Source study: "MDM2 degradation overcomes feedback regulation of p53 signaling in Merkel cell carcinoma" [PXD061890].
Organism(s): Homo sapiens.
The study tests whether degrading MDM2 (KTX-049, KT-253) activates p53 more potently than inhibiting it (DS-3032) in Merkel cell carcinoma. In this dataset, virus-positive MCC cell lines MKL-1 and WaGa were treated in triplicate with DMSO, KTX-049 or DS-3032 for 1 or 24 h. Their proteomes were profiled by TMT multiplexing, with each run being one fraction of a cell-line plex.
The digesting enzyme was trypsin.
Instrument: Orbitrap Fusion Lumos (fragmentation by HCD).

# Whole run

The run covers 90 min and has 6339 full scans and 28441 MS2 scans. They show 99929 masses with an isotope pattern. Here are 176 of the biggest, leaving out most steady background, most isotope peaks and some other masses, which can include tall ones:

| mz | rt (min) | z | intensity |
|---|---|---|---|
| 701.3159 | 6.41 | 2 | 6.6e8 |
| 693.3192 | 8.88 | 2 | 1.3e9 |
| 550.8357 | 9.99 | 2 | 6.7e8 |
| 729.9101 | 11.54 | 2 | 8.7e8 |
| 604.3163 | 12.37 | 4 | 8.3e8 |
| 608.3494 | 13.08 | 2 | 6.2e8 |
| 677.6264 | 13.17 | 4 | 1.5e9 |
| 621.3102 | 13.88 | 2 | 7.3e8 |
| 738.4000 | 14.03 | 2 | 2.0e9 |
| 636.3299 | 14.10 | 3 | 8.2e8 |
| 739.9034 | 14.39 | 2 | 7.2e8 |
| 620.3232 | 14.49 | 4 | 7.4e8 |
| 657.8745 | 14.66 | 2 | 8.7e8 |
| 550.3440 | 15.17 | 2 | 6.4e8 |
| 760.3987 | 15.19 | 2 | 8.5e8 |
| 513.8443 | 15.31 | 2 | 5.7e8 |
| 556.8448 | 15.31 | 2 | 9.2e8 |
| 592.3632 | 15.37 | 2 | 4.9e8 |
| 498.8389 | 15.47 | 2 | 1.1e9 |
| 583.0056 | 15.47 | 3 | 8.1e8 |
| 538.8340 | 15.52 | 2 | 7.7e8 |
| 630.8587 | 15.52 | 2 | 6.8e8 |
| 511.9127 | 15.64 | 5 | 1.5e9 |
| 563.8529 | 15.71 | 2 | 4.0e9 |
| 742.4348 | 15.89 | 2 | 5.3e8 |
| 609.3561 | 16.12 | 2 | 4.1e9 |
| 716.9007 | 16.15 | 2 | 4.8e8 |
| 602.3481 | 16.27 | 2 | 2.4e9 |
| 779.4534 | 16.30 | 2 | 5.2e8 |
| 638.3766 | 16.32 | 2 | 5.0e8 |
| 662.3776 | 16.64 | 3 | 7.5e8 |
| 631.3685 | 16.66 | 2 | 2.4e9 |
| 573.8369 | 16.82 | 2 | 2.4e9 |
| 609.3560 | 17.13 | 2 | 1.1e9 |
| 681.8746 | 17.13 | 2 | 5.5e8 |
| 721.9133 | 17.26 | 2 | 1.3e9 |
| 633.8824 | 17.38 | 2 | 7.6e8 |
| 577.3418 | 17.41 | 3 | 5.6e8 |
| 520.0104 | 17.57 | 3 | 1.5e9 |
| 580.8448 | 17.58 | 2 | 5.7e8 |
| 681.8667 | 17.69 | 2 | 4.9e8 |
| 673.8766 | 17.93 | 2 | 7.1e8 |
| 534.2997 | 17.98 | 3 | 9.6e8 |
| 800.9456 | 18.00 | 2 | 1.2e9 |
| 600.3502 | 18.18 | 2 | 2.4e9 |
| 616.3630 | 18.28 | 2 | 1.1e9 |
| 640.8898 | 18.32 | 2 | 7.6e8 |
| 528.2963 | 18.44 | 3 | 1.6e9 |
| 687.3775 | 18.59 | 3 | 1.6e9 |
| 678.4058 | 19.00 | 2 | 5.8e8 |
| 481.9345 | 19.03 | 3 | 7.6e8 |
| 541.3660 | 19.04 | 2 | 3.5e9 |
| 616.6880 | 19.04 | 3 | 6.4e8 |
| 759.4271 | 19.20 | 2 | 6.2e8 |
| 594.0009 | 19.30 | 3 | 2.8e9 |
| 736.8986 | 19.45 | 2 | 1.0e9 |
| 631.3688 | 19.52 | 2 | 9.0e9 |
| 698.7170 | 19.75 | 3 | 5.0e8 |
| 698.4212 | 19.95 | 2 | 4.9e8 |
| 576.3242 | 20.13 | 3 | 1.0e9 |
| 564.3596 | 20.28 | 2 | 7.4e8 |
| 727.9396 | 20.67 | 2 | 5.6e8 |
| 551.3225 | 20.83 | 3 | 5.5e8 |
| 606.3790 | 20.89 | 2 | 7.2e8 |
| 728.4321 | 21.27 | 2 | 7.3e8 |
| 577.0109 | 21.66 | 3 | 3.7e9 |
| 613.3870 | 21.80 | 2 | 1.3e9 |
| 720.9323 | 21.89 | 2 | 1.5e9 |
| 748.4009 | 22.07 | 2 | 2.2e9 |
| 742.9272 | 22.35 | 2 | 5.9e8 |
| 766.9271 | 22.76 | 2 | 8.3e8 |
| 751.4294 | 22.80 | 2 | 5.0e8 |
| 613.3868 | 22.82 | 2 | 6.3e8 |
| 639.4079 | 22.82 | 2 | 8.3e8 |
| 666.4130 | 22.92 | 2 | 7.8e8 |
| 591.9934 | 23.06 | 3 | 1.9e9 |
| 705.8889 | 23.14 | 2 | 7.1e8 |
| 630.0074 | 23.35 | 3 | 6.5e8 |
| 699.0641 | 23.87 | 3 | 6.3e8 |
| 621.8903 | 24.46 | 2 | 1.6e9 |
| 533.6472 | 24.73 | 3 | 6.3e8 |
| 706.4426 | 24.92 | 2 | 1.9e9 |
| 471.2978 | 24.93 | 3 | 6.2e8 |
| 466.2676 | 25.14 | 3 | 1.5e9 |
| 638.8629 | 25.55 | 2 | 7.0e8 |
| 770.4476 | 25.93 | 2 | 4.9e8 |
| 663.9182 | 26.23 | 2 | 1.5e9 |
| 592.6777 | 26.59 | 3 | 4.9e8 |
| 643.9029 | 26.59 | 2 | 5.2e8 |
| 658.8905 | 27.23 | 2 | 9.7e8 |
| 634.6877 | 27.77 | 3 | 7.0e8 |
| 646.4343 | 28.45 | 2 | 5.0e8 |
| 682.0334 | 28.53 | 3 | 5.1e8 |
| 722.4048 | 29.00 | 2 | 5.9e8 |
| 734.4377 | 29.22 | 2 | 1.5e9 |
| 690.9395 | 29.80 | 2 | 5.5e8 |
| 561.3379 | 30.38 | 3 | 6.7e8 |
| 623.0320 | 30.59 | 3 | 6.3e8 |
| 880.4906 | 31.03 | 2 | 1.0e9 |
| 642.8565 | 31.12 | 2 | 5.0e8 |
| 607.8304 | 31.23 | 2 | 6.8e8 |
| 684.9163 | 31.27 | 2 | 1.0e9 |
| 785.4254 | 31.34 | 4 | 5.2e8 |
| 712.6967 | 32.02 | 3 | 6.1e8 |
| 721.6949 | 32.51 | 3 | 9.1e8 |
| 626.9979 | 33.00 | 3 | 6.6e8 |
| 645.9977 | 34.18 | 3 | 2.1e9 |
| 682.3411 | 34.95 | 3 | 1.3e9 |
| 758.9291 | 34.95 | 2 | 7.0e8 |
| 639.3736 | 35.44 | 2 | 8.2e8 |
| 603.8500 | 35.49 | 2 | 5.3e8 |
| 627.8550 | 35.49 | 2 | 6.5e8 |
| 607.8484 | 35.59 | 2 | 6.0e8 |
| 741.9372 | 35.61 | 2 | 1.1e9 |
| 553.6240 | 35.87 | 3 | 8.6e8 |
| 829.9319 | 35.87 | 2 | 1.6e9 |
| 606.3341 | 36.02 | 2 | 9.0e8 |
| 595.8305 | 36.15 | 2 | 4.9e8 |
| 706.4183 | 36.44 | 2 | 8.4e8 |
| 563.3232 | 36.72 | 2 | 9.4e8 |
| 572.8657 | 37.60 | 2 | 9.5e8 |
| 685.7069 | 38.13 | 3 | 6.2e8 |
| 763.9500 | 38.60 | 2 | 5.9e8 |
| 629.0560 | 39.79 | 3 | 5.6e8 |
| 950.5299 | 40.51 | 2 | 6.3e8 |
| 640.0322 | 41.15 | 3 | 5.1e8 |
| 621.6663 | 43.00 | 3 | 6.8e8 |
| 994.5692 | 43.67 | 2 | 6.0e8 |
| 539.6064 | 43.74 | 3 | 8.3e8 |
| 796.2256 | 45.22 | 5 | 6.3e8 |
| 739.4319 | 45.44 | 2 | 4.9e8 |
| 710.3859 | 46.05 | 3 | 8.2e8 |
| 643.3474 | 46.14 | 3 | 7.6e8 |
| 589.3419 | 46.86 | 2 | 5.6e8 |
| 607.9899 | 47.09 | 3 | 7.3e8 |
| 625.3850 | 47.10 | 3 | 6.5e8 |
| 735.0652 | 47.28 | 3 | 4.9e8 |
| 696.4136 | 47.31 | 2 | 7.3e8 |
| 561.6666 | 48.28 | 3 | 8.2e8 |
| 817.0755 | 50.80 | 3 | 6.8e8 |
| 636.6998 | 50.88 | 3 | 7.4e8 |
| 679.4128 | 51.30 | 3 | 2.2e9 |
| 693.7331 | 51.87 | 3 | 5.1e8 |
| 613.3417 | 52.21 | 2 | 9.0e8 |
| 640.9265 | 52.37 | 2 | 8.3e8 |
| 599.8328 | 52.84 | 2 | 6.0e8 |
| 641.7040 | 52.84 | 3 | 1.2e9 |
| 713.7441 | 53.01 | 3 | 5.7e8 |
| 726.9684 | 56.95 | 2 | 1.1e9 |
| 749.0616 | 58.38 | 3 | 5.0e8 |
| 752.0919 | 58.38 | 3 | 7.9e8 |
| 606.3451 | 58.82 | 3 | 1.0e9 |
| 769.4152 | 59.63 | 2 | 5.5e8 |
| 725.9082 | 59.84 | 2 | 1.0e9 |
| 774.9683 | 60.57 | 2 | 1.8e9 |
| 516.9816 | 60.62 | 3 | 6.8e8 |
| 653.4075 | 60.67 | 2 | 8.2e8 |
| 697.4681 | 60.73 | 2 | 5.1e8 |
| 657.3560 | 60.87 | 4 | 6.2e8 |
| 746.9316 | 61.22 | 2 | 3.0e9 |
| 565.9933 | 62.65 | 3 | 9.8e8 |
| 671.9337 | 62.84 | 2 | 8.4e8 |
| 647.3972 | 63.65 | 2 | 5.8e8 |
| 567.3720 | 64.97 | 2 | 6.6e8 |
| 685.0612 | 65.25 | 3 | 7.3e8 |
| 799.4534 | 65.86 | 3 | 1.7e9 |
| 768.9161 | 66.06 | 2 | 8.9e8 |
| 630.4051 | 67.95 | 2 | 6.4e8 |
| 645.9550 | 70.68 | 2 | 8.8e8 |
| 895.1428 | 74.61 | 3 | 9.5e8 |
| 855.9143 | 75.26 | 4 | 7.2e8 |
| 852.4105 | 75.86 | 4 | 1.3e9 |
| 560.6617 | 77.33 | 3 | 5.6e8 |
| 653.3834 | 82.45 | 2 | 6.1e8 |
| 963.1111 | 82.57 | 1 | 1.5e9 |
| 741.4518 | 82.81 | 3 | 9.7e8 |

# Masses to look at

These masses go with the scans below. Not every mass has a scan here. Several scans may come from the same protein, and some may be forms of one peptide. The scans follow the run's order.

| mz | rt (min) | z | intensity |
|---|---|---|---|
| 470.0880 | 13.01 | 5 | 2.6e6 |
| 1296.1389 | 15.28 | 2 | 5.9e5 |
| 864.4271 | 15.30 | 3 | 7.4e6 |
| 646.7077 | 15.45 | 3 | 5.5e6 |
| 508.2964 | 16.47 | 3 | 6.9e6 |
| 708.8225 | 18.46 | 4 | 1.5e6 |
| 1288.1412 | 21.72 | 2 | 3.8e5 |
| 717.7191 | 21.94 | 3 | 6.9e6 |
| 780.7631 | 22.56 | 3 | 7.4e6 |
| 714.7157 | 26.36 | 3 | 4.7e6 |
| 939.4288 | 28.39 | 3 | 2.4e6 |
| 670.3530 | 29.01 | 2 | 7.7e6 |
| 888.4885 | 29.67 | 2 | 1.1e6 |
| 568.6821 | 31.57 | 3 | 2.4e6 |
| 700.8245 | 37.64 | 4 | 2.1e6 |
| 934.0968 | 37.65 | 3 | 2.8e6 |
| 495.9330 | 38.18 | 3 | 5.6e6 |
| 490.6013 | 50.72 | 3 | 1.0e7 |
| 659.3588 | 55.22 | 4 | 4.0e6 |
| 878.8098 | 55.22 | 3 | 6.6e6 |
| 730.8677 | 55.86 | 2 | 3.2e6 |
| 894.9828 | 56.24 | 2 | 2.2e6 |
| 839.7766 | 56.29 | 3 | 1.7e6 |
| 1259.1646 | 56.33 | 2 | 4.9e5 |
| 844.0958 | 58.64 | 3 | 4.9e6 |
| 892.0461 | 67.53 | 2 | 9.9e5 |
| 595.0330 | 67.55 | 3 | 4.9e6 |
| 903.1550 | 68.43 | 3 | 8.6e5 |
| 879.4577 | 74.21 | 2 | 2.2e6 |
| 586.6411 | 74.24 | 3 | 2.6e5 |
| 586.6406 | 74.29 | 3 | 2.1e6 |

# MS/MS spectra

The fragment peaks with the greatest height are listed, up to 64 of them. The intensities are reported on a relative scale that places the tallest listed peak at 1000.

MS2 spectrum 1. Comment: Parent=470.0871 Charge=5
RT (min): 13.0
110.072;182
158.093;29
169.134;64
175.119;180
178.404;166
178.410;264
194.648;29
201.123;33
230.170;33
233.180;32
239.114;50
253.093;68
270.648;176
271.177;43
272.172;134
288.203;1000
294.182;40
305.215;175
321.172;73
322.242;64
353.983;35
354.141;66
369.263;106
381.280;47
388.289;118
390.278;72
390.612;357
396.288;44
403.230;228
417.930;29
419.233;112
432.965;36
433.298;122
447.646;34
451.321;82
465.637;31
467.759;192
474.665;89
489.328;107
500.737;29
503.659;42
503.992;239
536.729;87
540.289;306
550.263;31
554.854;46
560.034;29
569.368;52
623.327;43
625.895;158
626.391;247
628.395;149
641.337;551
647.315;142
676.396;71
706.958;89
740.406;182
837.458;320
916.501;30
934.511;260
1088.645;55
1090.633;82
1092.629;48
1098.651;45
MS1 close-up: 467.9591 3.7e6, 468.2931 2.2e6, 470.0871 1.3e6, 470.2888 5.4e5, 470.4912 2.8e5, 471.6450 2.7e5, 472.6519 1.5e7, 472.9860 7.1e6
Matched peaks: Imm-H at 110.072, y1-NH3 at 158.093, y1 at 175.119, VT internal at 201.123, TH internal at 239.114, HD internal at 253.093, y4^2 at 270.648, y2-NH3 at 271.177, y2 at 288.203, PPV internal at 294.182, whole tag at 305.215, y5^2 at 321.172, THD internal at 354.141, b1^2 at 369.263, b2^3 at 390.612, y3 at 403.230, y7^2 at 419.233, b3^3 at 433.298, y8^2 at 467.759, b5^3 at 503.992, y4 at 540.289, PVTHD internal at 550.263, b7^3 at 569.368, y5-H2O at 623.327, y5 at 641.337, PPVTHD internal at 647.315, K[TMTpro]QD internal at 676.396, b4^2 at 706.958, y6 at 740.406, y7 at 837.458, y8-H2O at 916.501, y8 at 934.511
Best candidate: [TMTpro]-K[TMTpro]K[TMTpro]QDPPVTHDLR
Certainty: firm
Could also be: none close

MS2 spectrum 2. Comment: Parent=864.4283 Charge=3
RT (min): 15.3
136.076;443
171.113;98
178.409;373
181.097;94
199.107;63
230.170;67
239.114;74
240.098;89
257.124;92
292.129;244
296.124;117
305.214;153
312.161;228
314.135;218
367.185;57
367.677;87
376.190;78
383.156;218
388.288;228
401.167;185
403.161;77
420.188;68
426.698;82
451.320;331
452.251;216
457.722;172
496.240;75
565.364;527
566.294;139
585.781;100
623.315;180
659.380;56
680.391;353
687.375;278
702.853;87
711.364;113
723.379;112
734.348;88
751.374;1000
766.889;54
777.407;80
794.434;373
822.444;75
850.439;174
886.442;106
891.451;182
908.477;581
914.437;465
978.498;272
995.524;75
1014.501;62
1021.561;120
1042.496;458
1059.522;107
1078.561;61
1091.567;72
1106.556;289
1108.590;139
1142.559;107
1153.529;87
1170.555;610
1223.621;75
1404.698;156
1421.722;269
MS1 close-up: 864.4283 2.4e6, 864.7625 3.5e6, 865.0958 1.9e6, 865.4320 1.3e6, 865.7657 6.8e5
Matched peaks: Imm-Y at 136.076, PT-CO internal at 171.113, PT-H2O internal at 181.097, PT internal at 199.107, QQ internal at 257.124, QY internal at 292.129, PTD-H2O internal at 296.124, whole tag at 305.214, PTD internal at 314.135, PTDS internal at 401.167, QYQ internal at 420.188, y1 at 451.320, b1 at 452.251, y2 at 565.364, b2 at 566.294, b3 at 623.315, y3 at 680.391, b4-CH4SO at 687.375, y10-NH3^2 at 702.853, y10^2 at 711.364, a4 at 723.379, b4-NH3 at 734.348, b4 at 751.374, y4-NH3 at 777.407, y4 at 794.434, b5-CH4SO at 850.439, a5 at 886.442, y5-NH3 at 891.451, y5 at 908.477, b5 at 914.437, b6-CH4SO at 978.498, a6 at 1014.501, y6 at 1021.561, b6 at 1042.496, y7-NH3 at 1091.567, b7-CH4SO at 1106.556, y7 at 1108.590, a7 at 1142.559, b7-NH3 at 1153.529, b7 at 1170.555, y8 at 1223.621, y10-NH3 at 1404.698, y10 at 1421.722
Best candidate: [TMTpro]-M[Oxidation]NGQYQQPTDSLNNDNK[TMTpro]
Certainty: firm
Could also be: none close

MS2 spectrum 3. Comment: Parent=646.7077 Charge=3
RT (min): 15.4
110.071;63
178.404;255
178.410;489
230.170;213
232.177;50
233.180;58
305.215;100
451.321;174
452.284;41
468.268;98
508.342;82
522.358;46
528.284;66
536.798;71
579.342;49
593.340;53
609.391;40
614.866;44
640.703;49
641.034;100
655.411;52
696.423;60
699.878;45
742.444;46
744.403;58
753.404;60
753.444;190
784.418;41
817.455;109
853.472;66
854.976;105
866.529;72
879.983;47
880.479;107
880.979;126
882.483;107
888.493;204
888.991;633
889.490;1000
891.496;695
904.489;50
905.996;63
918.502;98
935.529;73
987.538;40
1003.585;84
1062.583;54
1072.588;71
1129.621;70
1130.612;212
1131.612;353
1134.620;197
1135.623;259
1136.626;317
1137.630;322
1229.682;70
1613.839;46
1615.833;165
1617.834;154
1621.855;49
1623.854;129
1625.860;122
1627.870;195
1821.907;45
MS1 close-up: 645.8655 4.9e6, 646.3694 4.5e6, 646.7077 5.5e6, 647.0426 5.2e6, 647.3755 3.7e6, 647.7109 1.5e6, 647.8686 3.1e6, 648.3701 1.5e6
Matched peaks: Imm-H at 110.071, whole tag at 305.215, y1 at 451.321, b1 at 452.284, b5^2 at 468.268, y2 at 522.358, b6-NH3^2 at 528.284, b6^2 at 536.798, b7^2 at 593.340, y3 at 609.391, precursor-H2O^3 at 640.703, precursor-NH3^3 at 641.034, y4 at 696.423, b10-H2O^2 at 699.878, b11^2 at 744.403, y5 at 753.444, y6 at 866.529, b5-NH3 at 918.502, b5 at 935.529, y7 at 1003.585, b6 at 1072.588, y9 at 1229.682
Best candidate: [TMTpro]-FTRPEHLGSSAK[TMTpro]
Certainty: firm
Could also be: none close

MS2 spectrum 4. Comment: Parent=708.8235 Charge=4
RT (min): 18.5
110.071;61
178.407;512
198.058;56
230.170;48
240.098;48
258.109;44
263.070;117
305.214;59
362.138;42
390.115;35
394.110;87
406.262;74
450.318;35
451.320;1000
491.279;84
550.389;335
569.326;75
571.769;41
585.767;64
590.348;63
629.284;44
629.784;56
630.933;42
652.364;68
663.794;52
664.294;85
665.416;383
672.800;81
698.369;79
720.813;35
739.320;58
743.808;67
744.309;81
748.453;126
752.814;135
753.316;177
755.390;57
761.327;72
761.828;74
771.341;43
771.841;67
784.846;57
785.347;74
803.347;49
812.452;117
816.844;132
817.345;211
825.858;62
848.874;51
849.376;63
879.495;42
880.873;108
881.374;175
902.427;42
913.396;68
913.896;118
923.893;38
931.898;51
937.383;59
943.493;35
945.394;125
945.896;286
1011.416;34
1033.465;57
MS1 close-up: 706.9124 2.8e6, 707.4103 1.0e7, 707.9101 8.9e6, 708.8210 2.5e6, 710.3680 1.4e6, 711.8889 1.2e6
Matched peaks: Imm-H at 110.071, QE-H2O internal at 240.098, QE internal at 258.109, M[Oxidation]D internal at 263.070, whole tag at 305.214, M[Oxidation]DV internal at 362.138, MM[Oxidation]D internal at 394.110, b1 at 406.262, y1 at 451.320, y2 at 550.389, b2 at 569.326, b7^2 at 585.767, b8^2 at 629.284, b8^2 13C at 629.784, b9-H2O^2 at 663.794, y3 at 665.416, b9^2 at 672.800, b3 at 698.369, b10-H2O^2 at 743.808, b10-H2O^2 13C at 744.309, y4-CH4SO at 748.453, b10^2 at 752.814, b10^2 13C at 753.316, b4 at 755.390, y4 at 812.452, b11^2 at 816.844, b11^2 13C at 817.345, y5-CH4SO at 879.495, b12^2 at 880.873, b12^2 13C at 881.374, b5 at 902.427, y5 at 943.493, b13^2 at 945.394, b6 at 1033.465
Best candidate: [TMTpro]-TYEGM[Oxidation]MHSSC[Carbamidomethyl]QQEMM[Oxidation]DVK[TMTpro]
Certainty: good
Could also be: [TMTpro]-TYEGM[Oxidation]MHSSC[Carbamidomethyl]QQEM[Oxidation]MDVK[TMTpro] (speculative)
The fragments leave the site open.

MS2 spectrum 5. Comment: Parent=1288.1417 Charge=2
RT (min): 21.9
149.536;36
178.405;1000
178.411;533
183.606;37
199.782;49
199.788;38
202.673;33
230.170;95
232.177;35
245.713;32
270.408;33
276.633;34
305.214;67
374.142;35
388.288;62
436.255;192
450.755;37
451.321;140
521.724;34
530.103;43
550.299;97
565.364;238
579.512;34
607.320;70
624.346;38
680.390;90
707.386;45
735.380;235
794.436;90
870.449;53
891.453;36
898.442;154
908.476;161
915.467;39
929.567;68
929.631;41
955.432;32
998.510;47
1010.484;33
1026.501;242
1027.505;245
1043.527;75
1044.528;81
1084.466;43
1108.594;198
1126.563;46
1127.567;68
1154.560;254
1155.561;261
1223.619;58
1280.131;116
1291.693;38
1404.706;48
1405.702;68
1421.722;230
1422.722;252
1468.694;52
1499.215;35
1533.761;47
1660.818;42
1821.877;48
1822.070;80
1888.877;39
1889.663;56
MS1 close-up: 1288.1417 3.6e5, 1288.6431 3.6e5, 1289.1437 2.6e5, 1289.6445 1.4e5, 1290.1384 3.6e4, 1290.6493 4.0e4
Compared with scan 2, this peptide measures about 15.99 Da lighter. Recurring here: scan 2's y1, y2, y3, y4, y5, y7, y8 and y10. Moved by the same mass: scan 2's b1 to 436.255, b2 to 550.299, b3 to 607.320, b4 to 735.380, b5 to 898.442.
Matched peaks: whole tag at 305.214, b1 at 436.255, y1 at 451.321, b2 at 550.299, y2 at 565.364, b3 at 607.320, y3 at 680.390, a4 at 707.386, b4 at 735.380, y4 at 794.436, a5 at 870.449, y5-NH3 at 891.453, b5 at 898.442, y5 at 908.476, a6 at 998.510, b6 at 1026.501, b6 13C at 1027.505, y7 at 1108.594, a7 at 1126.563, b7 at 1154.560, b7 13C at 1155.561, y8 at 1223.619, y10-NH3 at 1404.706, y10-NH3 13C at 1405.702, y10 at 1421.722, y10 13C at 1422.722, y12-NH3 at 1660.818
Best candidate: [TMTpro]-MNGQYQQPTDSLNNDNK[TMTpro]
Certainty: firm
Could also be: none close

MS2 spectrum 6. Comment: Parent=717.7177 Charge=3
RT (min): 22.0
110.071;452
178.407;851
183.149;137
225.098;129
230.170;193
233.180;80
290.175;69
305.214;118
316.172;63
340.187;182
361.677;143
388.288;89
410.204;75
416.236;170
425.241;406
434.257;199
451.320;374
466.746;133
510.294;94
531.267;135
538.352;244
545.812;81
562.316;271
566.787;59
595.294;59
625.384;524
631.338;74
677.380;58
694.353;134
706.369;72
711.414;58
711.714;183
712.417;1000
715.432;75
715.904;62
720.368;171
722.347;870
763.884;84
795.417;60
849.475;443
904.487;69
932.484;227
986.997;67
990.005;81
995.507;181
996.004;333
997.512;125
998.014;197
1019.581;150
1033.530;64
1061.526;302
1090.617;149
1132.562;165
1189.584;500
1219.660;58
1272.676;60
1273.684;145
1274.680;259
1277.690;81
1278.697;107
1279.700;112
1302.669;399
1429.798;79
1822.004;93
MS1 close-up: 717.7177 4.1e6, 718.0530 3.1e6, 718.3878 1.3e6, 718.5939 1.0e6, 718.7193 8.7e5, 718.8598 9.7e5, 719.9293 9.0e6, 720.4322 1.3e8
Matched peaks: Imm-H at 110.071, HS internal at 225.098, whole tag at 305.214, PLE internal at 340.187, y5-H2O^2 at 416.236, y5^2 at 425.241, b1 at 434.257, y1 at 451.320, y7^2 at 510.294, y2 at 538.352, y8^2 at 545.812, b2 at 562.316, y3 at 625.384, a3 at 694.353, precursor-H2O^3 at 711.714, y4 at 712.417, b10^2 at 720.368, b3 at 722.347, b11^2 at 763.884, y12^2 at 795.417, y5 at 849.475, a5 at 904.487, b5 at 932.484, y7 at 1019.581, a6 at 1033.530, b6 at 1061.526, y8 at 1090.617, b7 at 1132.562, b8 at 1189.584, y9 at 1219.660, a9 at 1274.680, b9 at 1302.669, y11 at 1429.798
Best candidate: [TMTpro]-EQC[Carbamidomethyl]PLEAGLHSSSK[TMTpro]
Certainty: firm
Could also be: none close

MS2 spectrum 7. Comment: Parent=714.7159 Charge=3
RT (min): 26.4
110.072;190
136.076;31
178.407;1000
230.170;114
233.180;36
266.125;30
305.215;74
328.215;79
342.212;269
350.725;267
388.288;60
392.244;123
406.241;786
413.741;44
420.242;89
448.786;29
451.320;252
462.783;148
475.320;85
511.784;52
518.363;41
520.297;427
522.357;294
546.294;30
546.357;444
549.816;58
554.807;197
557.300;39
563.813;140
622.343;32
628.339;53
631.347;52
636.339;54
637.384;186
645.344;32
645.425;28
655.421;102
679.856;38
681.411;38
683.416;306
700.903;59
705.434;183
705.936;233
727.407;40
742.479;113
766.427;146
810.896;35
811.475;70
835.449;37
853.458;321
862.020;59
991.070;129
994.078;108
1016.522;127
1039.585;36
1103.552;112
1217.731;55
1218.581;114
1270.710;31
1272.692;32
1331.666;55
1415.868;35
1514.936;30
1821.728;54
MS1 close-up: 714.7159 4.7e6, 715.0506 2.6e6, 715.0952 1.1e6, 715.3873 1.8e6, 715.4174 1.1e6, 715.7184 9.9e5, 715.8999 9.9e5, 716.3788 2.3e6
Matched peaks: Imm-H at 110.072, Imm-Y at 136.076, HQ internal at 266.125, whole tag at 305.215, b4^2 at 342.212, b5^2 at 406.241, y1 at 451.320, b6^2 at 462.783, b2 at 475.320, b7-NH3^2 at 511.784, a3 at 518.363, b7^2 at 520.297, y2 at 522.357, b3 at 546.357, b8-H2O^2 at 554.807, b8^2 at 563.813, b9-H2O^2 at 636.339, y3 at 637.384, b9^2 at 645.344, a4 at 655.421, b10-H2O^2 at 679.856, b4 at 683.416, y4 at 766.427, b12^2 at 810.896, b5 at 811.475, y5-H2O at 835.449, y5 at 853.458, y6 at 1016.522, b7 at 1039.585, y7 at 1103.552, y8 at 1218.581, y9 at 1331.666
Best candidate: [TMTpro]-LGAHQLDSYSEDAK[TMTpro]
Certainty: firm
Could also be: none close

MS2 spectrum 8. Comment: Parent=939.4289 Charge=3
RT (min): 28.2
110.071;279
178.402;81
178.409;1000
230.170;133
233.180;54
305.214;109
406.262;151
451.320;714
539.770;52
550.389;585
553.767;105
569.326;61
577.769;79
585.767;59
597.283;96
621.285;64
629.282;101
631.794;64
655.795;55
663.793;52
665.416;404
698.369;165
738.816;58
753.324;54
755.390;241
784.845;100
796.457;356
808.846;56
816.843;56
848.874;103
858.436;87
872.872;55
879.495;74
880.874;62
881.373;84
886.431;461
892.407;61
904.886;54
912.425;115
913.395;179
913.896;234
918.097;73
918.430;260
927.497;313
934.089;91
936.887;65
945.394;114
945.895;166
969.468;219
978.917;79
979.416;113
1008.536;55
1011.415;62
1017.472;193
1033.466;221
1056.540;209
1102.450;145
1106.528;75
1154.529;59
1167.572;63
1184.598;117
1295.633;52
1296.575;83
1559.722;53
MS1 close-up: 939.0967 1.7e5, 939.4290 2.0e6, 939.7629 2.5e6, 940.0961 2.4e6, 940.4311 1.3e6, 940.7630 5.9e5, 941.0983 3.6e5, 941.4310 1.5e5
Relative to scan 4, this peptide measures about 16.00 Da lighter. Recurring here: scan 4's b7^2, b8^2, b11^2, b12^2, b13^2, y1, y2 and y3. Shifted by that mass: scan 4's b5 to 886.431, y4 to 796.457, y5 to 927.497.
Matched peaks: Imm-H at 110.071, whole tag at 305.214, b1 at 406.262, y1 at 451.320, y2 at 550.389, b2 at 569.326, b7^2 at 585.767, b8^2 at 629.282, b9-H2O^2 at 663.793, y3 at 665.416, b3 at 698.369, b4 at 755.390, y4 at 796.457, b11^2 at 816.843, a5 at 858.436, b12^2 at 880.874, b12^2 13C at 881.373, b5 at 886.431, y12^2 at 892.407, precursor-CH4SO^3 at 918.097, y5 at 927.497, b13-NH3^2 at 936.887, b13^2 at 945.394, b13^2 13C at 945.895, b6-CH4SO at 969.468, b6 at 1033.466, y6 at 1056.540, b7-CH4SO at 1106.528, y7-NH3 at 1167.572, y7 at 1184.598, y8-NH3 at 1295.633, y10 at 1559.722
Best candidate: [TMTpro]-TYEGMM[Oxidation]HSSC[Carbamidomethyl]QQEMMDVK[TMTpro]
Certainty: firm
Could also be: none close

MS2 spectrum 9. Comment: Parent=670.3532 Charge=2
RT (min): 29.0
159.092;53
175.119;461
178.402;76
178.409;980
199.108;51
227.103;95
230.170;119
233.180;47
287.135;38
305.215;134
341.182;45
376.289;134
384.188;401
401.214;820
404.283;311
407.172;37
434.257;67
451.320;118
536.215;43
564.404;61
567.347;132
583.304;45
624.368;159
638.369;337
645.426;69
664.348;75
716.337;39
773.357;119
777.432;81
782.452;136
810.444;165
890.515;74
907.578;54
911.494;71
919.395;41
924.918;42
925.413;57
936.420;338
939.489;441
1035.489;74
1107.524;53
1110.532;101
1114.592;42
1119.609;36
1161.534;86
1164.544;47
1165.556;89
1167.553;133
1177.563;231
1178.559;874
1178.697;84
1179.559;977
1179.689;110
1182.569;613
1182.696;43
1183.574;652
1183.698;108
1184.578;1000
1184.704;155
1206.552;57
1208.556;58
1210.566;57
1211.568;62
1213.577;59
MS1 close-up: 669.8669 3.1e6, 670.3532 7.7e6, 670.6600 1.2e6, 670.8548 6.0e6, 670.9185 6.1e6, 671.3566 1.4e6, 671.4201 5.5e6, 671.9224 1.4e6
Matched peaks: Imm-W at 159.092, y1 at 175.119, y2-NH3 at 287.135, whole tag at 305.215, a1 at 376.289, y3-NH3 at 384.188, y3 at 401.214, b1 at 404.283, YGW internal at 407.172, YGWE internal at 536.215, b2 at 567.347, b3 at 624.368, y5 at 716.337, y6 at 773.357, a4 at 782.452, b4 at 810.444, a5 at 911.494, y7-NH3 at 919.395, y7 at 936.420, b5 at 939.489
Best candidate: [TMTpro]-VYGWEPER
Certainty: firm
Could also be: none close

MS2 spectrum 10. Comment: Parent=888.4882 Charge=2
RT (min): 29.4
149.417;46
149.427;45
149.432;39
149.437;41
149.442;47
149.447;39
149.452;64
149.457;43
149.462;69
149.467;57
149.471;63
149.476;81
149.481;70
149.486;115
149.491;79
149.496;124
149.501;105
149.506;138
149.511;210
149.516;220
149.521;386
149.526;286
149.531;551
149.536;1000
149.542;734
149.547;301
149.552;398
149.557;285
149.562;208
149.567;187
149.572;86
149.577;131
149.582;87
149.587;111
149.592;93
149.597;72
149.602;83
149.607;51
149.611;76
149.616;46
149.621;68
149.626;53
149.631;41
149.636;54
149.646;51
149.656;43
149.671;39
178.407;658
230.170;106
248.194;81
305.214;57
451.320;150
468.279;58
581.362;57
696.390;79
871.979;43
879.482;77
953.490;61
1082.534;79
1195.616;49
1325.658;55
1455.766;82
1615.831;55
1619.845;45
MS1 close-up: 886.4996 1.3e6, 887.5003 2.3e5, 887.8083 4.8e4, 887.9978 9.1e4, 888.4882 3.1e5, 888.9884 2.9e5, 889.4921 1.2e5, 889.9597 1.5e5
Matched peaks: whole tag at 305.214, y1 at 451.320, precursor-H2O^2 at 879.482, b6 at 953.490, b10 at 1325.658
Best candidate: [TMTpro]-TGFVDETEAAK[TMTpro]
Certainty: tentative
Could also be: none close

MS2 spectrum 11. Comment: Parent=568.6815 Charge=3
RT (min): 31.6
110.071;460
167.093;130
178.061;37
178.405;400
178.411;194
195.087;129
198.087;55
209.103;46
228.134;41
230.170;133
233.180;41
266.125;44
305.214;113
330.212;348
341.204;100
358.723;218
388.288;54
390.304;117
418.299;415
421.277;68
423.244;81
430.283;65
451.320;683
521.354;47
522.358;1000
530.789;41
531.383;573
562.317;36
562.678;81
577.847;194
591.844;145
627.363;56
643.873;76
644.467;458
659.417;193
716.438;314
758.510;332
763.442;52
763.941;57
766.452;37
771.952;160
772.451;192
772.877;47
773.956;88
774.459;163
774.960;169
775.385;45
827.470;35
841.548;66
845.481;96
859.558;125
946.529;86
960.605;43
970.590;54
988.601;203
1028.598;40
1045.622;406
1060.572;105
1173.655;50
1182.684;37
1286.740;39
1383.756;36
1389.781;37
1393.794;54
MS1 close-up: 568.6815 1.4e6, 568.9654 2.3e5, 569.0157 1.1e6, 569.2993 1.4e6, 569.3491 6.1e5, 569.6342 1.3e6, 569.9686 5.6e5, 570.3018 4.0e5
Matched peaks: Imm-H at 110.071, GH-CO internal at 167.093, GH internal at 195.087, HA internal at 209.103, LN internal at 228.134, GHA internal at 266.125, whole tag at 305.214, y3^2 at 330.212, y4^2 at 358.723, a1 at 390.304, b1 at 418.299, y5^2 at 423.244, y1 at 451.320, y2 at 522.358, y7^2 at 530.789, b2 at 531.383, precursor-H2O^3 at 562.678, b8^2 at 591.844, b9^2 at 627.363, y9^2 at 643.873, b3 at 644.467, y3 at 659.417, y4 at 716.438, b4 at 758.510, y5-H2O at 827.470, b5-H2O at 841.548, y5 at 845.481, b5 at 859.558, y6 at 946.529, a6 at 960.605, b6-H2O at 970.590, b6 at 988.601, b7-NH3 at 1028.598, b7 at 1045.622, y7 at 1060.572, y8 at 1173.655, b8 at 1182.684, y9 at 1286.740
Best candidate: [TMTpro]-ILLNTEGHAK[TMTpro]
Certainty: firm
Could also be: none close

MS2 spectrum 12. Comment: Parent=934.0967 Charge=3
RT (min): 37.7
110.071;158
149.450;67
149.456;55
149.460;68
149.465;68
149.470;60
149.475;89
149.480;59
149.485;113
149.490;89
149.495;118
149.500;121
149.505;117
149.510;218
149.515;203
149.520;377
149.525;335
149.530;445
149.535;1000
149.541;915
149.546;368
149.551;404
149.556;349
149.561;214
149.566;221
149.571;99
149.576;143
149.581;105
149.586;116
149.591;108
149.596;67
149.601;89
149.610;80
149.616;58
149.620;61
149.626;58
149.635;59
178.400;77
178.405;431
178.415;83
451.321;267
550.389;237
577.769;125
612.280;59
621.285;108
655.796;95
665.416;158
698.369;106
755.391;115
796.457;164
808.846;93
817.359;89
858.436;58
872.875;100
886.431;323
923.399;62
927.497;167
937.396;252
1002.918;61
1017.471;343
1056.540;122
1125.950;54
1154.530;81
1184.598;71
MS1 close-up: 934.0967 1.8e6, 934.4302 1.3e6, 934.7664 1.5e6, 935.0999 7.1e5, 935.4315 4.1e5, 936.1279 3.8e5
Relative to scan 8, this peptide measures about 16.00 Da lighter. Recurring here: scan 8's b5, y1, y2, y3, y4, y5, y6 and y7. Moved by the same mass, divided by the ion's charge: that scan's b6 to 1017.471, b7^2 to 577.769, b8^2 to 621.285, b11^2 to 808.846, b12^2 to 872.875.
Matched peaks: Imm-H at 110.071, y1 at 451.321, y2 at 550.389, b7^2 at 577.769, b8-H2O^2 at 612.280, b8^2 at 621.285, b9-H2O^2 at 655.796, y3 at 665.416, b3 at 698.369, b4 at 755.391, y4 at 796.457, b11^2 at 808.846, a5 at 858.436, b12^2 at 872.875, b5 at 886.431, y5 at 927.497, b13^2 at 937.396, b14^2 at 1002.918, b6 at 1017.471, y6 at 1056.540, b16^2 at 1125.950, b7 at 1154.530, y7 at 1184.598
Best candidate: [TMTpro]-TYEGMMHSSC[Carbamidomethyl]QQEMMDVK[TMTpro]
Certainty: firm
Could also be: none close

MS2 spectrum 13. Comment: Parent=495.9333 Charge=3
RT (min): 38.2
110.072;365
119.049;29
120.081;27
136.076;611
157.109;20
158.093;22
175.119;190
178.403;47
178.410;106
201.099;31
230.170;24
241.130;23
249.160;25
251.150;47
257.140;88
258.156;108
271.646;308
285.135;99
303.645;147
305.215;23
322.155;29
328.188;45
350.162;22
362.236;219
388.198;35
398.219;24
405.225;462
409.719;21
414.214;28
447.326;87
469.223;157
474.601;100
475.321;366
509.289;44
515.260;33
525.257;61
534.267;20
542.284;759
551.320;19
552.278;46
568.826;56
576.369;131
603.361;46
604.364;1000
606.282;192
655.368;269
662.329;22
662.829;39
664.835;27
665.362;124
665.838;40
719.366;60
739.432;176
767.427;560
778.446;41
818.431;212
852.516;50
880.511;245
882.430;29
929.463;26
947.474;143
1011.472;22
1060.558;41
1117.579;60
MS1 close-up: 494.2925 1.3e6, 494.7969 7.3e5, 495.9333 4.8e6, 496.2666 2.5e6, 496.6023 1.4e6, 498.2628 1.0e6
Matched peaks: Imm-H at 110.072, Imm-F at 120.081, Imm-Y at 136.076, y1-H2O at 157.109, y1-NH3 at 158.093, y1 at 175.119, LH internal at 251.150, HF-CO internal at 257.140, y2-CH4SO at 258.156, y4-CH4SO^2 at 271.646, HF internal at 285.135, y4^2 at 303.645, whole tag at 305.215, y2 at 322.155, b1 at 362.236, LHF internal at 398.219, y3-CH4SO at 405.225, YLH internal at 414.214, a2 at 447.326, y3 at 469.223, precursor-CH4SO^3 at 474.601, b2 at 475.321, b6^2 at 509.289, y4-CH4SO at 542.284, a3 at 576.369, b3 at 604.364, y4 at 606.282, y5-CH4SO at 655.368, y5 at 719.366, a4 at 739.432, b4 at 767.427, y6-CH4SO at 818.431, a5 at 852.516, b5 at 880.511, y6 at 882.430, y7-CH4SO at 947.474, y7 at 1011.472, y8-CH4SO at 1060.558
Best candidate: [TMTpro]-GLEYLHFM[Oxidation]R
Certainty: firm
Could also be: none close

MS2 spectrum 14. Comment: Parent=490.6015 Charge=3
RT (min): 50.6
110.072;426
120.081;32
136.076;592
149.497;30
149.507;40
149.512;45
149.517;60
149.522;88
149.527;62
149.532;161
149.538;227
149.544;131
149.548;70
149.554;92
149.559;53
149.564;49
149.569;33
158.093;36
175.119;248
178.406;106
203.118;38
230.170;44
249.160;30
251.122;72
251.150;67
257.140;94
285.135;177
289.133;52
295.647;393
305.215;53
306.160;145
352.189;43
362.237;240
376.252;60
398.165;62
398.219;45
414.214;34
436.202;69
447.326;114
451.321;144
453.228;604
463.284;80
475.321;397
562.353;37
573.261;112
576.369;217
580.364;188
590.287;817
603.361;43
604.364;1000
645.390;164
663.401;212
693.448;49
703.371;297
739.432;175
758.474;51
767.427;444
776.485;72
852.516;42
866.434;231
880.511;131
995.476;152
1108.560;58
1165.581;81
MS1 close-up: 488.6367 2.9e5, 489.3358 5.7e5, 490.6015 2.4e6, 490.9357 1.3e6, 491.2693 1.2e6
Relative to scan 13, this peptide measures about 16.00 Da lighter. The peaks in common include scan 13's b1, b2, b3, b4, b5 and y1. Shifted by that mass, divided by the ion's charge: that scan's y2 to 306.160, y3 to 453.228, y4 to 590.287, y4^2 to 295.647, y5 to 703.371.
Matched peaks: Imm-H at 110.072, Imm-F at 120.081, Imm-Y at 136.076, y1-NH3 at 158.093, y1 at 175.119, LH internal at 251.150, HF-CO internal at 257.140, HF internal at 285.135, y2-NH3 at 289.133, y4^2 at 295.647, whole tag at 305.215, y2 at 306.160, y5^2 at 352.189, b1 at 362.237, LHF internal at 398.219, YLH internal at 414.214, y3-NH3 at 436.202, a2 at 447.326, y3 at 453.228, b2 at 475.321, y4-NH3 at 573.261, a3 at 576.369, y4 at 590.287, b3 at 604.364, y5 at 703.371, a4 at 739.432, b4 at 767.427, a5 at 852.516, y6 at 866.434, b5 at 880.511, y7 at 995.476, y8 at 1108.560
Best candidate: [TMTpro]-GLEYLHFMR
Certainty: firm
Could also be: none close

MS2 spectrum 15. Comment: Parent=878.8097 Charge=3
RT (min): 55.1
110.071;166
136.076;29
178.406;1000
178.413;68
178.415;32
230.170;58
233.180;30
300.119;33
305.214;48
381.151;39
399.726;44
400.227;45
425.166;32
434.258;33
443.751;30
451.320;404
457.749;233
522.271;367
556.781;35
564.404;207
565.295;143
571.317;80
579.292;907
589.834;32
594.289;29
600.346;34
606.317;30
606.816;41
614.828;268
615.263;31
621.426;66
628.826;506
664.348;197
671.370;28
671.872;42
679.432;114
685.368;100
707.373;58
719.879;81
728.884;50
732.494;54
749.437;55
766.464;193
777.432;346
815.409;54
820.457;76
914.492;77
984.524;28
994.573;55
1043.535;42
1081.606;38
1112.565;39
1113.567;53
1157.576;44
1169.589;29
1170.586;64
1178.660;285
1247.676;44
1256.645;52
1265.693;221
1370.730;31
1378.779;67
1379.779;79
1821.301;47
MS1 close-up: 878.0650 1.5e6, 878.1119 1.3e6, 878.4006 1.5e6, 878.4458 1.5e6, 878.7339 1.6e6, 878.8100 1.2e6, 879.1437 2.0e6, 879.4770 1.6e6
Matched peaks: Imm-H at 110.071, PSD internal at 300.119, whole tag at 305.214, HEN internal at 381.151, y1 at 451.320, b5^2 at 457.749, b6^2 at 522.271, y2 at 564.404, b7^2 at 579.292, y8^2 at 589.834, PSDLSD internal at 615.263, b8^2 at 628.826, b3 at 664.348, y3 at 679.432, b9^2 at 685.368, b10-H2O^2 at 719.879, b10^2 at 728.884, y4-NH3 at 749.437, y4 at 766.464, b4 at 777.432, b5 at 914.492, y6 at 994.573, b6 at 1043.535, y7 at 1081.606, b7 at 1157.576, y8 at 1178.660, y9-H2O at 1247.676, b8 at 1256.645, y9 at 1265.693, y10 at 1378.779, y10 13C at 1379.779
Best candidate: [TMTpro]-TEEIHENVISPSDLSDIK[TMTpro]
Certainty: firm
Could also be: none close

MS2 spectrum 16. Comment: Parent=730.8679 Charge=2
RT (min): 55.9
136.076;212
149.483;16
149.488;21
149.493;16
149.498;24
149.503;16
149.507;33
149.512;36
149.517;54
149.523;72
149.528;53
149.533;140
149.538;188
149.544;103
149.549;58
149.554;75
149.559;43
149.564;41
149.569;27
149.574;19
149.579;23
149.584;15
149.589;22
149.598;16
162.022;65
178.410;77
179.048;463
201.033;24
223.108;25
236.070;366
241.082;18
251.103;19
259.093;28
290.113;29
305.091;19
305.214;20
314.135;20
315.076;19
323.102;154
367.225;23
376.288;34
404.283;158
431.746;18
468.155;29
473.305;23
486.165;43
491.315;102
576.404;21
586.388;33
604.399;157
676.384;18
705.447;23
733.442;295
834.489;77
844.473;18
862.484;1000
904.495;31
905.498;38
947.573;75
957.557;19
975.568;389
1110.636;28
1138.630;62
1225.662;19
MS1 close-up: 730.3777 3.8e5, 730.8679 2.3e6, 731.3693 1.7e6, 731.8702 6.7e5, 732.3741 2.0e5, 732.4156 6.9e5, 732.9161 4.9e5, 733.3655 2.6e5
Matched peaks: Imm-Y at 136.076, y1 at 179.048, YS-CO internal at 223.108, y2 at 236.070, EE-H2O internal at 241.082, YS internal at 251.103, EE internal at 259.093, y3-H2O at 305.091, whole tag at 305.214, y3 at 323.102, a1 at 376.288, b1 at 404.283, y4-H2O at 468.155, b2-H2O at 473.305, y4 at 486.165, b2 at 491.315, a3 at 576.404, b3-H2O at 586.388, b3 at 604.399, a4 at 705.447, b4 at 733.442, a5 at 834.489, b5-H2O at 844.473, b5 at 862.484, a6 at 947.573, b6-H2O at 957.557, b6 at 975.568, a7 at 1110.636, b7 at 1138.630, b8 at 1225.662
Best candidate: [TMTpro]-VSLEEIYSGC[Carbamidomethyl]
Certainty: firm
Could also be: none close

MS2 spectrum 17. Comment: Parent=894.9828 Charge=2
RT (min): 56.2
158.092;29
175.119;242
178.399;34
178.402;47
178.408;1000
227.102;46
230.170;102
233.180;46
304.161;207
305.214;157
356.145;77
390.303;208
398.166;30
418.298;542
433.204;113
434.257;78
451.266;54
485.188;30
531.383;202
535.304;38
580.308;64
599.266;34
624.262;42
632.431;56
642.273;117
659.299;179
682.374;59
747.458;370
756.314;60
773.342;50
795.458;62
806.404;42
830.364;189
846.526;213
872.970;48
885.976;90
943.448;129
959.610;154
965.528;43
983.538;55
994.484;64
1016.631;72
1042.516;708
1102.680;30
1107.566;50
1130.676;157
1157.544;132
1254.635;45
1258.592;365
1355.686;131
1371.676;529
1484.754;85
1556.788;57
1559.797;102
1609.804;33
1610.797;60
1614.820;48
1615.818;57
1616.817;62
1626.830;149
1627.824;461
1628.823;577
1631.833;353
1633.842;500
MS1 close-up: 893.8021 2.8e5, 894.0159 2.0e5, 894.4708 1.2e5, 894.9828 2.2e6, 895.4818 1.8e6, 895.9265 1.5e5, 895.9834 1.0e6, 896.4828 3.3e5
Matched peaks: y1-NH3 at 158.092, y1 at 175.119, PE internal at 227.102, y2 at 304.161, whole tag at 305.214, PEE internal at 356.145, a1 at 390.303, GNPE internal at 398.166, b1 at 418.298, y3 at 433.204, PEEE internal at 485.188, b2 at 531.383, b3 at 632.431, y5-NH3 at 642.273, y5 at 659.299, b4 at 747.458, y6-NH3 at 756.314, y6 at 773.342, y7 at 830.364, b5 at 846.526, precursor-H2O^2 at 885.976, y8 at 943.448, b6 at 959.610, b7 at 1016.631, y9 at 1042.516, a8 at 1102.680, b8 at 1130.676, y10 at 1157.544, y11 at 1258.592, y12 at 1371.676
Best candidate: [TMTpro]-IITDVIGNPEEER
Certainty: good
Could also be: none close

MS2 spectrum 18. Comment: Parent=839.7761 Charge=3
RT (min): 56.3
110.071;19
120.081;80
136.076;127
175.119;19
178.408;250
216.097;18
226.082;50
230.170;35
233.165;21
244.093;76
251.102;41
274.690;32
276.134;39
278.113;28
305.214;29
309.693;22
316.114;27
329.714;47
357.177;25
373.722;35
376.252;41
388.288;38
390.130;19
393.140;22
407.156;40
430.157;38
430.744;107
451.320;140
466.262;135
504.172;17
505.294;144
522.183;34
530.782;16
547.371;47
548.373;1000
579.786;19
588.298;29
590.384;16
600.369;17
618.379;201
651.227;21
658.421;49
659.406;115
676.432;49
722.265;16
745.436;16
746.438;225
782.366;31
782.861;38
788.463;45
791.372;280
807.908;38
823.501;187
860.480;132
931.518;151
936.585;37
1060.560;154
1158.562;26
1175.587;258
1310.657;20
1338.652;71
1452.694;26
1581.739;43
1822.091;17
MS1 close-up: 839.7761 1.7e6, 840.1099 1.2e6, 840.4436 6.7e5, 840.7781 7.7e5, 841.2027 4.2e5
Matched peaks: Imm-F at 120.081, Imm-Y at 136.076, NE-CO internal at 216.097, NE-H2O internal at 226.082, NE internal at 244.093, y2^2 at 274.690, FQ internal at 276.134, YN internal at 278.113, whole tag at 305.214, AED internal at 316.114, NEI internal at 357.177, b1 at 376.252, DYN internal at 393.140, YNE internal at 407.156, NAED internal at 430.157, y1 at 451.320, b2 at 505.294, EDYN internal at 522.183, y2 at 548.373, a3 at 590.384, b3-H2O at 600.369, b3 at 618.379, y3-H2O at 658.421, y3-NH3 at 659.406, y3 at 676.432, b4 at 746.438, y4 at 823.501, b5 at 860.480, b6 at 931.518, y5 at 936.585, b7 at 1060.560, b8-NH3 at 1158.562, b8 at 1175.587, a9 at 1310.657, b9 at 1338.652, b10 at 1452.694, b11 at 1581.739
Best candidate: [TMTpro]-AEIQNAEDYNEIFQPK[TMTpro]
Certainty: firm
Could also be: none close

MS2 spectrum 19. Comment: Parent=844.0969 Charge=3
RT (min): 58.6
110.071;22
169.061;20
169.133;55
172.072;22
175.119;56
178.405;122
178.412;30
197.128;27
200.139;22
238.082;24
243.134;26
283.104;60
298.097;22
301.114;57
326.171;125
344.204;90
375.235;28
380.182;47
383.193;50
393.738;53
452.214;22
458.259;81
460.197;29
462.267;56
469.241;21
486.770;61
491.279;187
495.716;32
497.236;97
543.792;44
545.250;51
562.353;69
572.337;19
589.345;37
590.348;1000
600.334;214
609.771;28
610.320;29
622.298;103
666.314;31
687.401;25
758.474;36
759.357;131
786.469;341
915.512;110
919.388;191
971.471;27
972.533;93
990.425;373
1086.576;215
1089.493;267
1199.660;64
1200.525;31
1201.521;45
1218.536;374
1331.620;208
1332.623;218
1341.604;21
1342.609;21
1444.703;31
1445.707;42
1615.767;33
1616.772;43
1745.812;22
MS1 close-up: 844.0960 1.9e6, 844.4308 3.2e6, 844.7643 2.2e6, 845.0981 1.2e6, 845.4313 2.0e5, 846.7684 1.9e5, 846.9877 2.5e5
Matched peaks: Imm-H at 110.071, VP-CO internal at 169.133, GN internal at 172.072, y1 at 175.119, VP internal at 197.128, LE internal at 243.134, EGN-H2O internal at 283.104, C[Carbamidomethyl]H internal at 298.097, EGN internal at 301.114, EVP internal at 326.171, y3 at 375.235, y6^2 at 380.182, PVEG internal at 383.193, y7^2 at 460.197, y4 at 462.267, b2 at 491.279, y8^2 at 495.716, PVEGN internal at 497.236, y9^2 at 545.250, a3 at 562.353, b3-H2O at 572.337, b3 at 590.348, y10^2 at 609.771, PVEGNL internal at 610.320, y5 at 622.298, y11^2 at 666.314, b4 at 687.401, a5 at 758.474, y6 at 759.357, b5 at 786.469, b6 at 915.512, y7 at 919.388, b7 at 972.533, y8 at 990.425, b8 at 1086.576, y9 at 1089.493, b9 at 1199.660, y10-H2O at 1200.525, y10-H2O 13C at 1201.521, y10 at 1218.536, y11 at 1331.620, y11 13C at 1332.623, y12 at 1444.703, y12 13C at 1445.707, y14 at 1615.767, y14 13C at 1616.772
Best candidate: [TMTpro]-GEVPVEGNLLEVAC[Carbamidomethyl]HC[Carbamidomethyl]SSLR
Certainty: firm
Could also be: none close

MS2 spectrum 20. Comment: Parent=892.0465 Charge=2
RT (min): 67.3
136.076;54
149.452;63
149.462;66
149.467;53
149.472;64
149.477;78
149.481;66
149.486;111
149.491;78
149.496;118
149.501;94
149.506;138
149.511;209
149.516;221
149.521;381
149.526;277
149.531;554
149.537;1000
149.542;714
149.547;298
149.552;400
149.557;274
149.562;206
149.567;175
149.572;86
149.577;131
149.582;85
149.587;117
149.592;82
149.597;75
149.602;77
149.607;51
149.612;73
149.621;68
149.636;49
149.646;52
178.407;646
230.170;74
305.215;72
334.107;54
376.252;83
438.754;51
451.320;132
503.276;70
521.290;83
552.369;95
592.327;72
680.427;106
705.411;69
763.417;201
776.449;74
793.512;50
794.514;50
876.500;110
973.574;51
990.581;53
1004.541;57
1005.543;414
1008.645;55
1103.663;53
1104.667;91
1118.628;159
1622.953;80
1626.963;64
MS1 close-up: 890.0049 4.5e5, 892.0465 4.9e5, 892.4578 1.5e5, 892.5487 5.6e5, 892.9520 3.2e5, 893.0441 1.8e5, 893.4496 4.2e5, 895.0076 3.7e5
Matched peaks: whole tag at 305.215, b1 at 376.252, y1 at 451.320, y2 at 552.369, b3 at 592.327, y3 at 680.427, b4 at 705.411, b5 at 776.449, y4 at 793.512, y4 13C at 794.514, b7 at 990.581, b8 at 1103.663
Best candidate: [TMTpro]-ASELATLIQTK[TMTpro]
Certainty: good
Could also be: none close

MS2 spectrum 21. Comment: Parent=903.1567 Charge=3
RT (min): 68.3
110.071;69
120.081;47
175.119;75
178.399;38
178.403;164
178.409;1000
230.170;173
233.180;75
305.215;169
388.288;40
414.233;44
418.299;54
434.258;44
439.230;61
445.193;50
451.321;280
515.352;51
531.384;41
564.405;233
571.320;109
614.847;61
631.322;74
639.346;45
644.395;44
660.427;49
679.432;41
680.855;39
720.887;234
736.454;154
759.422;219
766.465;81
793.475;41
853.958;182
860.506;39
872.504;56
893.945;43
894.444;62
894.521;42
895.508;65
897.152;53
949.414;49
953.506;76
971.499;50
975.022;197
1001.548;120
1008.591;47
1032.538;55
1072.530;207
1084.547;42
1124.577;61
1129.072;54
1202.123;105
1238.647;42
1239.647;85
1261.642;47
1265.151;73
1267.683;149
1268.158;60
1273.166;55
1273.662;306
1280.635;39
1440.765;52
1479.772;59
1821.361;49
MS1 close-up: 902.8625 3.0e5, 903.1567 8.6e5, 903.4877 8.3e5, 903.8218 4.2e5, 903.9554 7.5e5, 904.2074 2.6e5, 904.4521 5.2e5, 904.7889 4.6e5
Matched peaks: whole tag at 305.215, LESD internal at 445.193, y1 at 451.321, b2 at 515.352, y2 at 564.405, b8^2 at 614.847, b3 at 644.395, y3 at 679.432, b10^2 at 720.887, b4 at 759.422, y4 at 766.465, y12^2 at 853.958, b5 at 872.504, y5 at 895.508, precursor-H2O^3 at 897.152, b14^2 at 971.499, y14^2 at 975.022, b6 at 1001.548, y6 at 1008.591, y15^2 at 1032.538, b16^2 at 1072.530, b17^2 at 1129.072, y8 at 1267.683, b10 at 1440.765, y10 at 1479.772
Best candidate: [TMTpro]-PLEDIEARPDMQLESDLK[TMTpro]
Certainty: firm
Could also be: none close

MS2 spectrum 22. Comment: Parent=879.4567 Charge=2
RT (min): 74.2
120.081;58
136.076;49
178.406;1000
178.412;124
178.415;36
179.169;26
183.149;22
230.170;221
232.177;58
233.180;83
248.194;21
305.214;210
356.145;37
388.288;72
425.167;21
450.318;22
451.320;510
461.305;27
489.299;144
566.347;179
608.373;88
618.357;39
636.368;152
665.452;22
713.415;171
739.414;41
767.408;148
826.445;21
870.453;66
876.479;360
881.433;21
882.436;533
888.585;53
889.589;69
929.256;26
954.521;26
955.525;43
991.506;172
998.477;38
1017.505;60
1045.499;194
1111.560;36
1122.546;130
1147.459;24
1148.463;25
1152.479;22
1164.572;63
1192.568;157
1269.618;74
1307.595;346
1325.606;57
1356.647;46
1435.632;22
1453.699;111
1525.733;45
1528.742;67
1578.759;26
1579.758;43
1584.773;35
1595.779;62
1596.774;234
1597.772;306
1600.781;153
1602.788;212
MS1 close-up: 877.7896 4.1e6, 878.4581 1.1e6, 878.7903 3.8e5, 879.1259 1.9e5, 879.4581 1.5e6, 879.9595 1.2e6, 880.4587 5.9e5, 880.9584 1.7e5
Matched peaks: Imm-F at 120.081, Imm-Y at 136.076, whole tag at 305.214, y1 at 451.320, a2 at 461.305, b2 at 489.299, y2 at 566.347, a3 at 608.373, b3-H2O at 618.357, b3 at 636.368, y3 at 713.415, a4 at 739.414, b4 at 767.408, precursor-H2O^2 at 870.453, y4 at 876.479, b5 at 882.436, y5 at 991.506, a6 at 1017.505, b6 at 1045.499, y6 at 1122.546, a7 at 1164.572, b7 at 1192.568, y7 at 1269.618, b8 at 1307.595, y8 at 1356.647
Best candidate: [TMTpro]-PSFMDYFDK[TMTpro]
Certainty: firm
Could also be: none close

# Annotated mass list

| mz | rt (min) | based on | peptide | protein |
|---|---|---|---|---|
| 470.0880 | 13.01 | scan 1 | [TMTpro]-K[TMTpro]K[TMTpro]QDPPVTHDLR | DNAJB1 |
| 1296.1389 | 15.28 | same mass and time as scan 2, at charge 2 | [TMTpro]-M[Oxidation]NGQYQQPTDSLNNDNK[TMTpro] | USP22 |
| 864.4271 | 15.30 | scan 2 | [TMTpro]-M[Oxidation]NGQYQQPTDSLNNDNK[TMTpro] | USP22 |
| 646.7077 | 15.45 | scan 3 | [TMTpro]-FTRPEHLGSSAK[TMTpro] | USP22 (or a close relative) |
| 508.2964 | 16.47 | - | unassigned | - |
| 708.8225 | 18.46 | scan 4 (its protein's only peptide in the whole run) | [TMTpro]-TYEGM[Oxidation]MHSSC[Carbamidomethyl]QQEMM[Oxidation]DVK[TMTpro] (site uncertain) | LYPLA1 (rests on one peptide) |
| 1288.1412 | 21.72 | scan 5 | [TMTpro]-MNGQYQQPTDSLNNDNK[TMTpro] | USP22 |
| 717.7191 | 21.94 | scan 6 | [TMTpro]-EQC[Carbamidomethyl]PLEAGLHSSSK[TMTpro] | SVIL |
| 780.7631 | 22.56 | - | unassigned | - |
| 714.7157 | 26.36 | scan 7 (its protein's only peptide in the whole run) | [TMTpro]-LGAHQLDSYSEDAK[TMTpro] | PRSS8 (rests on one peptide) |
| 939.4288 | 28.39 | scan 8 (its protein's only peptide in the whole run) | [TMTpro]-TYEGMM[Oxidation]HSSC[Carbamidomethyl]QQEMMDVK[TMTpro] | LYPLA1 (rests on one peptide) |
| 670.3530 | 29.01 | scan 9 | [TMTpro]-VYGWEPER | KATNB1 |
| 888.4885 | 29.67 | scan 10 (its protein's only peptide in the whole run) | [TMTpro]-TGFVDETEAAK[TMTpro] (uncertain) | FIRRM, if the peptide is right (rests on one peptide) |
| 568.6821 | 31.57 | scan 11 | [TMTpro]-ILLNTEGHAK[TMTpro] | STK3 (or a close relative) |
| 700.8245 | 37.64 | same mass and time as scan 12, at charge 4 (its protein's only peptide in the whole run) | [TMTpro]-TYEGMMHSSC[Carbamidomethyl]QQEMMDVK[TMTpro] | LYPLA1 (rests on one peptide) |
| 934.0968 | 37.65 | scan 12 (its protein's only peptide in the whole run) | [TMTpro]-TYEGMMHSSC[Carbamidomethyl]QQEMMDVK[TMTpro] | LYPLA1 (rests on one peptide) |
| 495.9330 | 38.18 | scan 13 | [TMTpro]-GLEYLHFM[Oxidation]R | STK3 (or a close relative) |
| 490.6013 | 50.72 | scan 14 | [TMTpro]-GLEYLHFMR | STK3 (or a close relative) |
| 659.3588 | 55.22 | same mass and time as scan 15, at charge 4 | [TMTpro]-TEEIHENVISPSDLSDIK[TMTpro] | LRPAP1 |
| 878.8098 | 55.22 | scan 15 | [TMTpro]-TEEIHENVISPSDLSDIK[TMTpro] | LRPAP1 |
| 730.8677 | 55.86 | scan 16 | [TMTpro]-VSLEEIYSGC[Carbamidomethyl] | DNAJB1 (or a close relative) |
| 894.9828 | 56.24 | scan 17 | [TMTpro]-IITDVIGNPEEER | SMARCD2 |
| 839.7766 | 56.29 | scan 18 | [TMTpro]-AEIQNAEDYNEIFQPK[TMTpro] | KATNB1 |
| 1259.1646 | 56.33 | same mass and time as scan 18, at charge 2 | [TMTpro]-AEIQNAEDYNEIFQPK[TMTpro] | KATNB1 |
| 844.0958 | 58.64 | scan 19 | [TMTpro]-GEVPVEGNLLEVAC[Carbamidomethyl]HC[Carbamidomethyl]SSLR | SVIL |
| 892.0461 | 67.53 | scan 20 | [TMTpro]-ASELATLIQTK[TMTpro] | SVIL |
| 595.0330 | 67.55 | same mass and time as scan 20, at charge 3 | [TMTpro]-ASELATLIQTK[TMTpro] | SVIL |
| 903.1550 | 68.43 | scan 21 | [TMTpro]-PLEDIEARPDMQLESDLK[TMTpro] | SVIL |
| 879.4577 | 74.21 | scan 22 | [TMTpro]-PSFMDYFDK[TMTpro] | STK3 |
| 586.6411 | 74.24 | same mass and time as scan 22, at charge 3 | [TMTpro]-PSFMDYFDK[TMTpro] | STK3 |
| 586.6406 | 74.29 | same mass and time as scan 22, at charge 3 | [TMTpro]-PSFMDYFDK[TMTpro] | STK3 |

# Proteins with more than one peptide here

- Scans 1 and 16: 2 peptides of DnaJ homolog subfamily B member 1 (DNAJB1, P25685). These scans cover residues 158-179 of its 340 residues. 1 of the peptides could also come from a close relative.
- Scans 2, 3 and 5: 2 peptides of Ubiquitin carboxyl-terminal hydrolase 22 (USP22, Q9UPT9). These scans cover residues 369-380 and 446-462 of its 525 residues. 1 of the peptides could also come from a close relative.
- Scans 6, 19, 20 and 21: 4 peptides of Supervillin (SVIL, O95425). These scans cover residues 1249-1266, 1496-1506, 1888-1907 and 1947-1960 of its 2214 residues.
- Scans 9 and 18: 2 peptides of Katanin p80 WD40 repeat-containing subunit B1 (KATNB1, Q9BVA0). These scans cover residues 256-263 and 374-389 of its 655 residues.
- Scans 11, 13, 14 and 22: 3 peptides of Serine/threonine-protein kinase 3 (STK3, Q13188). These scans cover residues 133-141, 152-161 and 391-399 of its 491 residues. 2 of the peptides could also come from a close relative.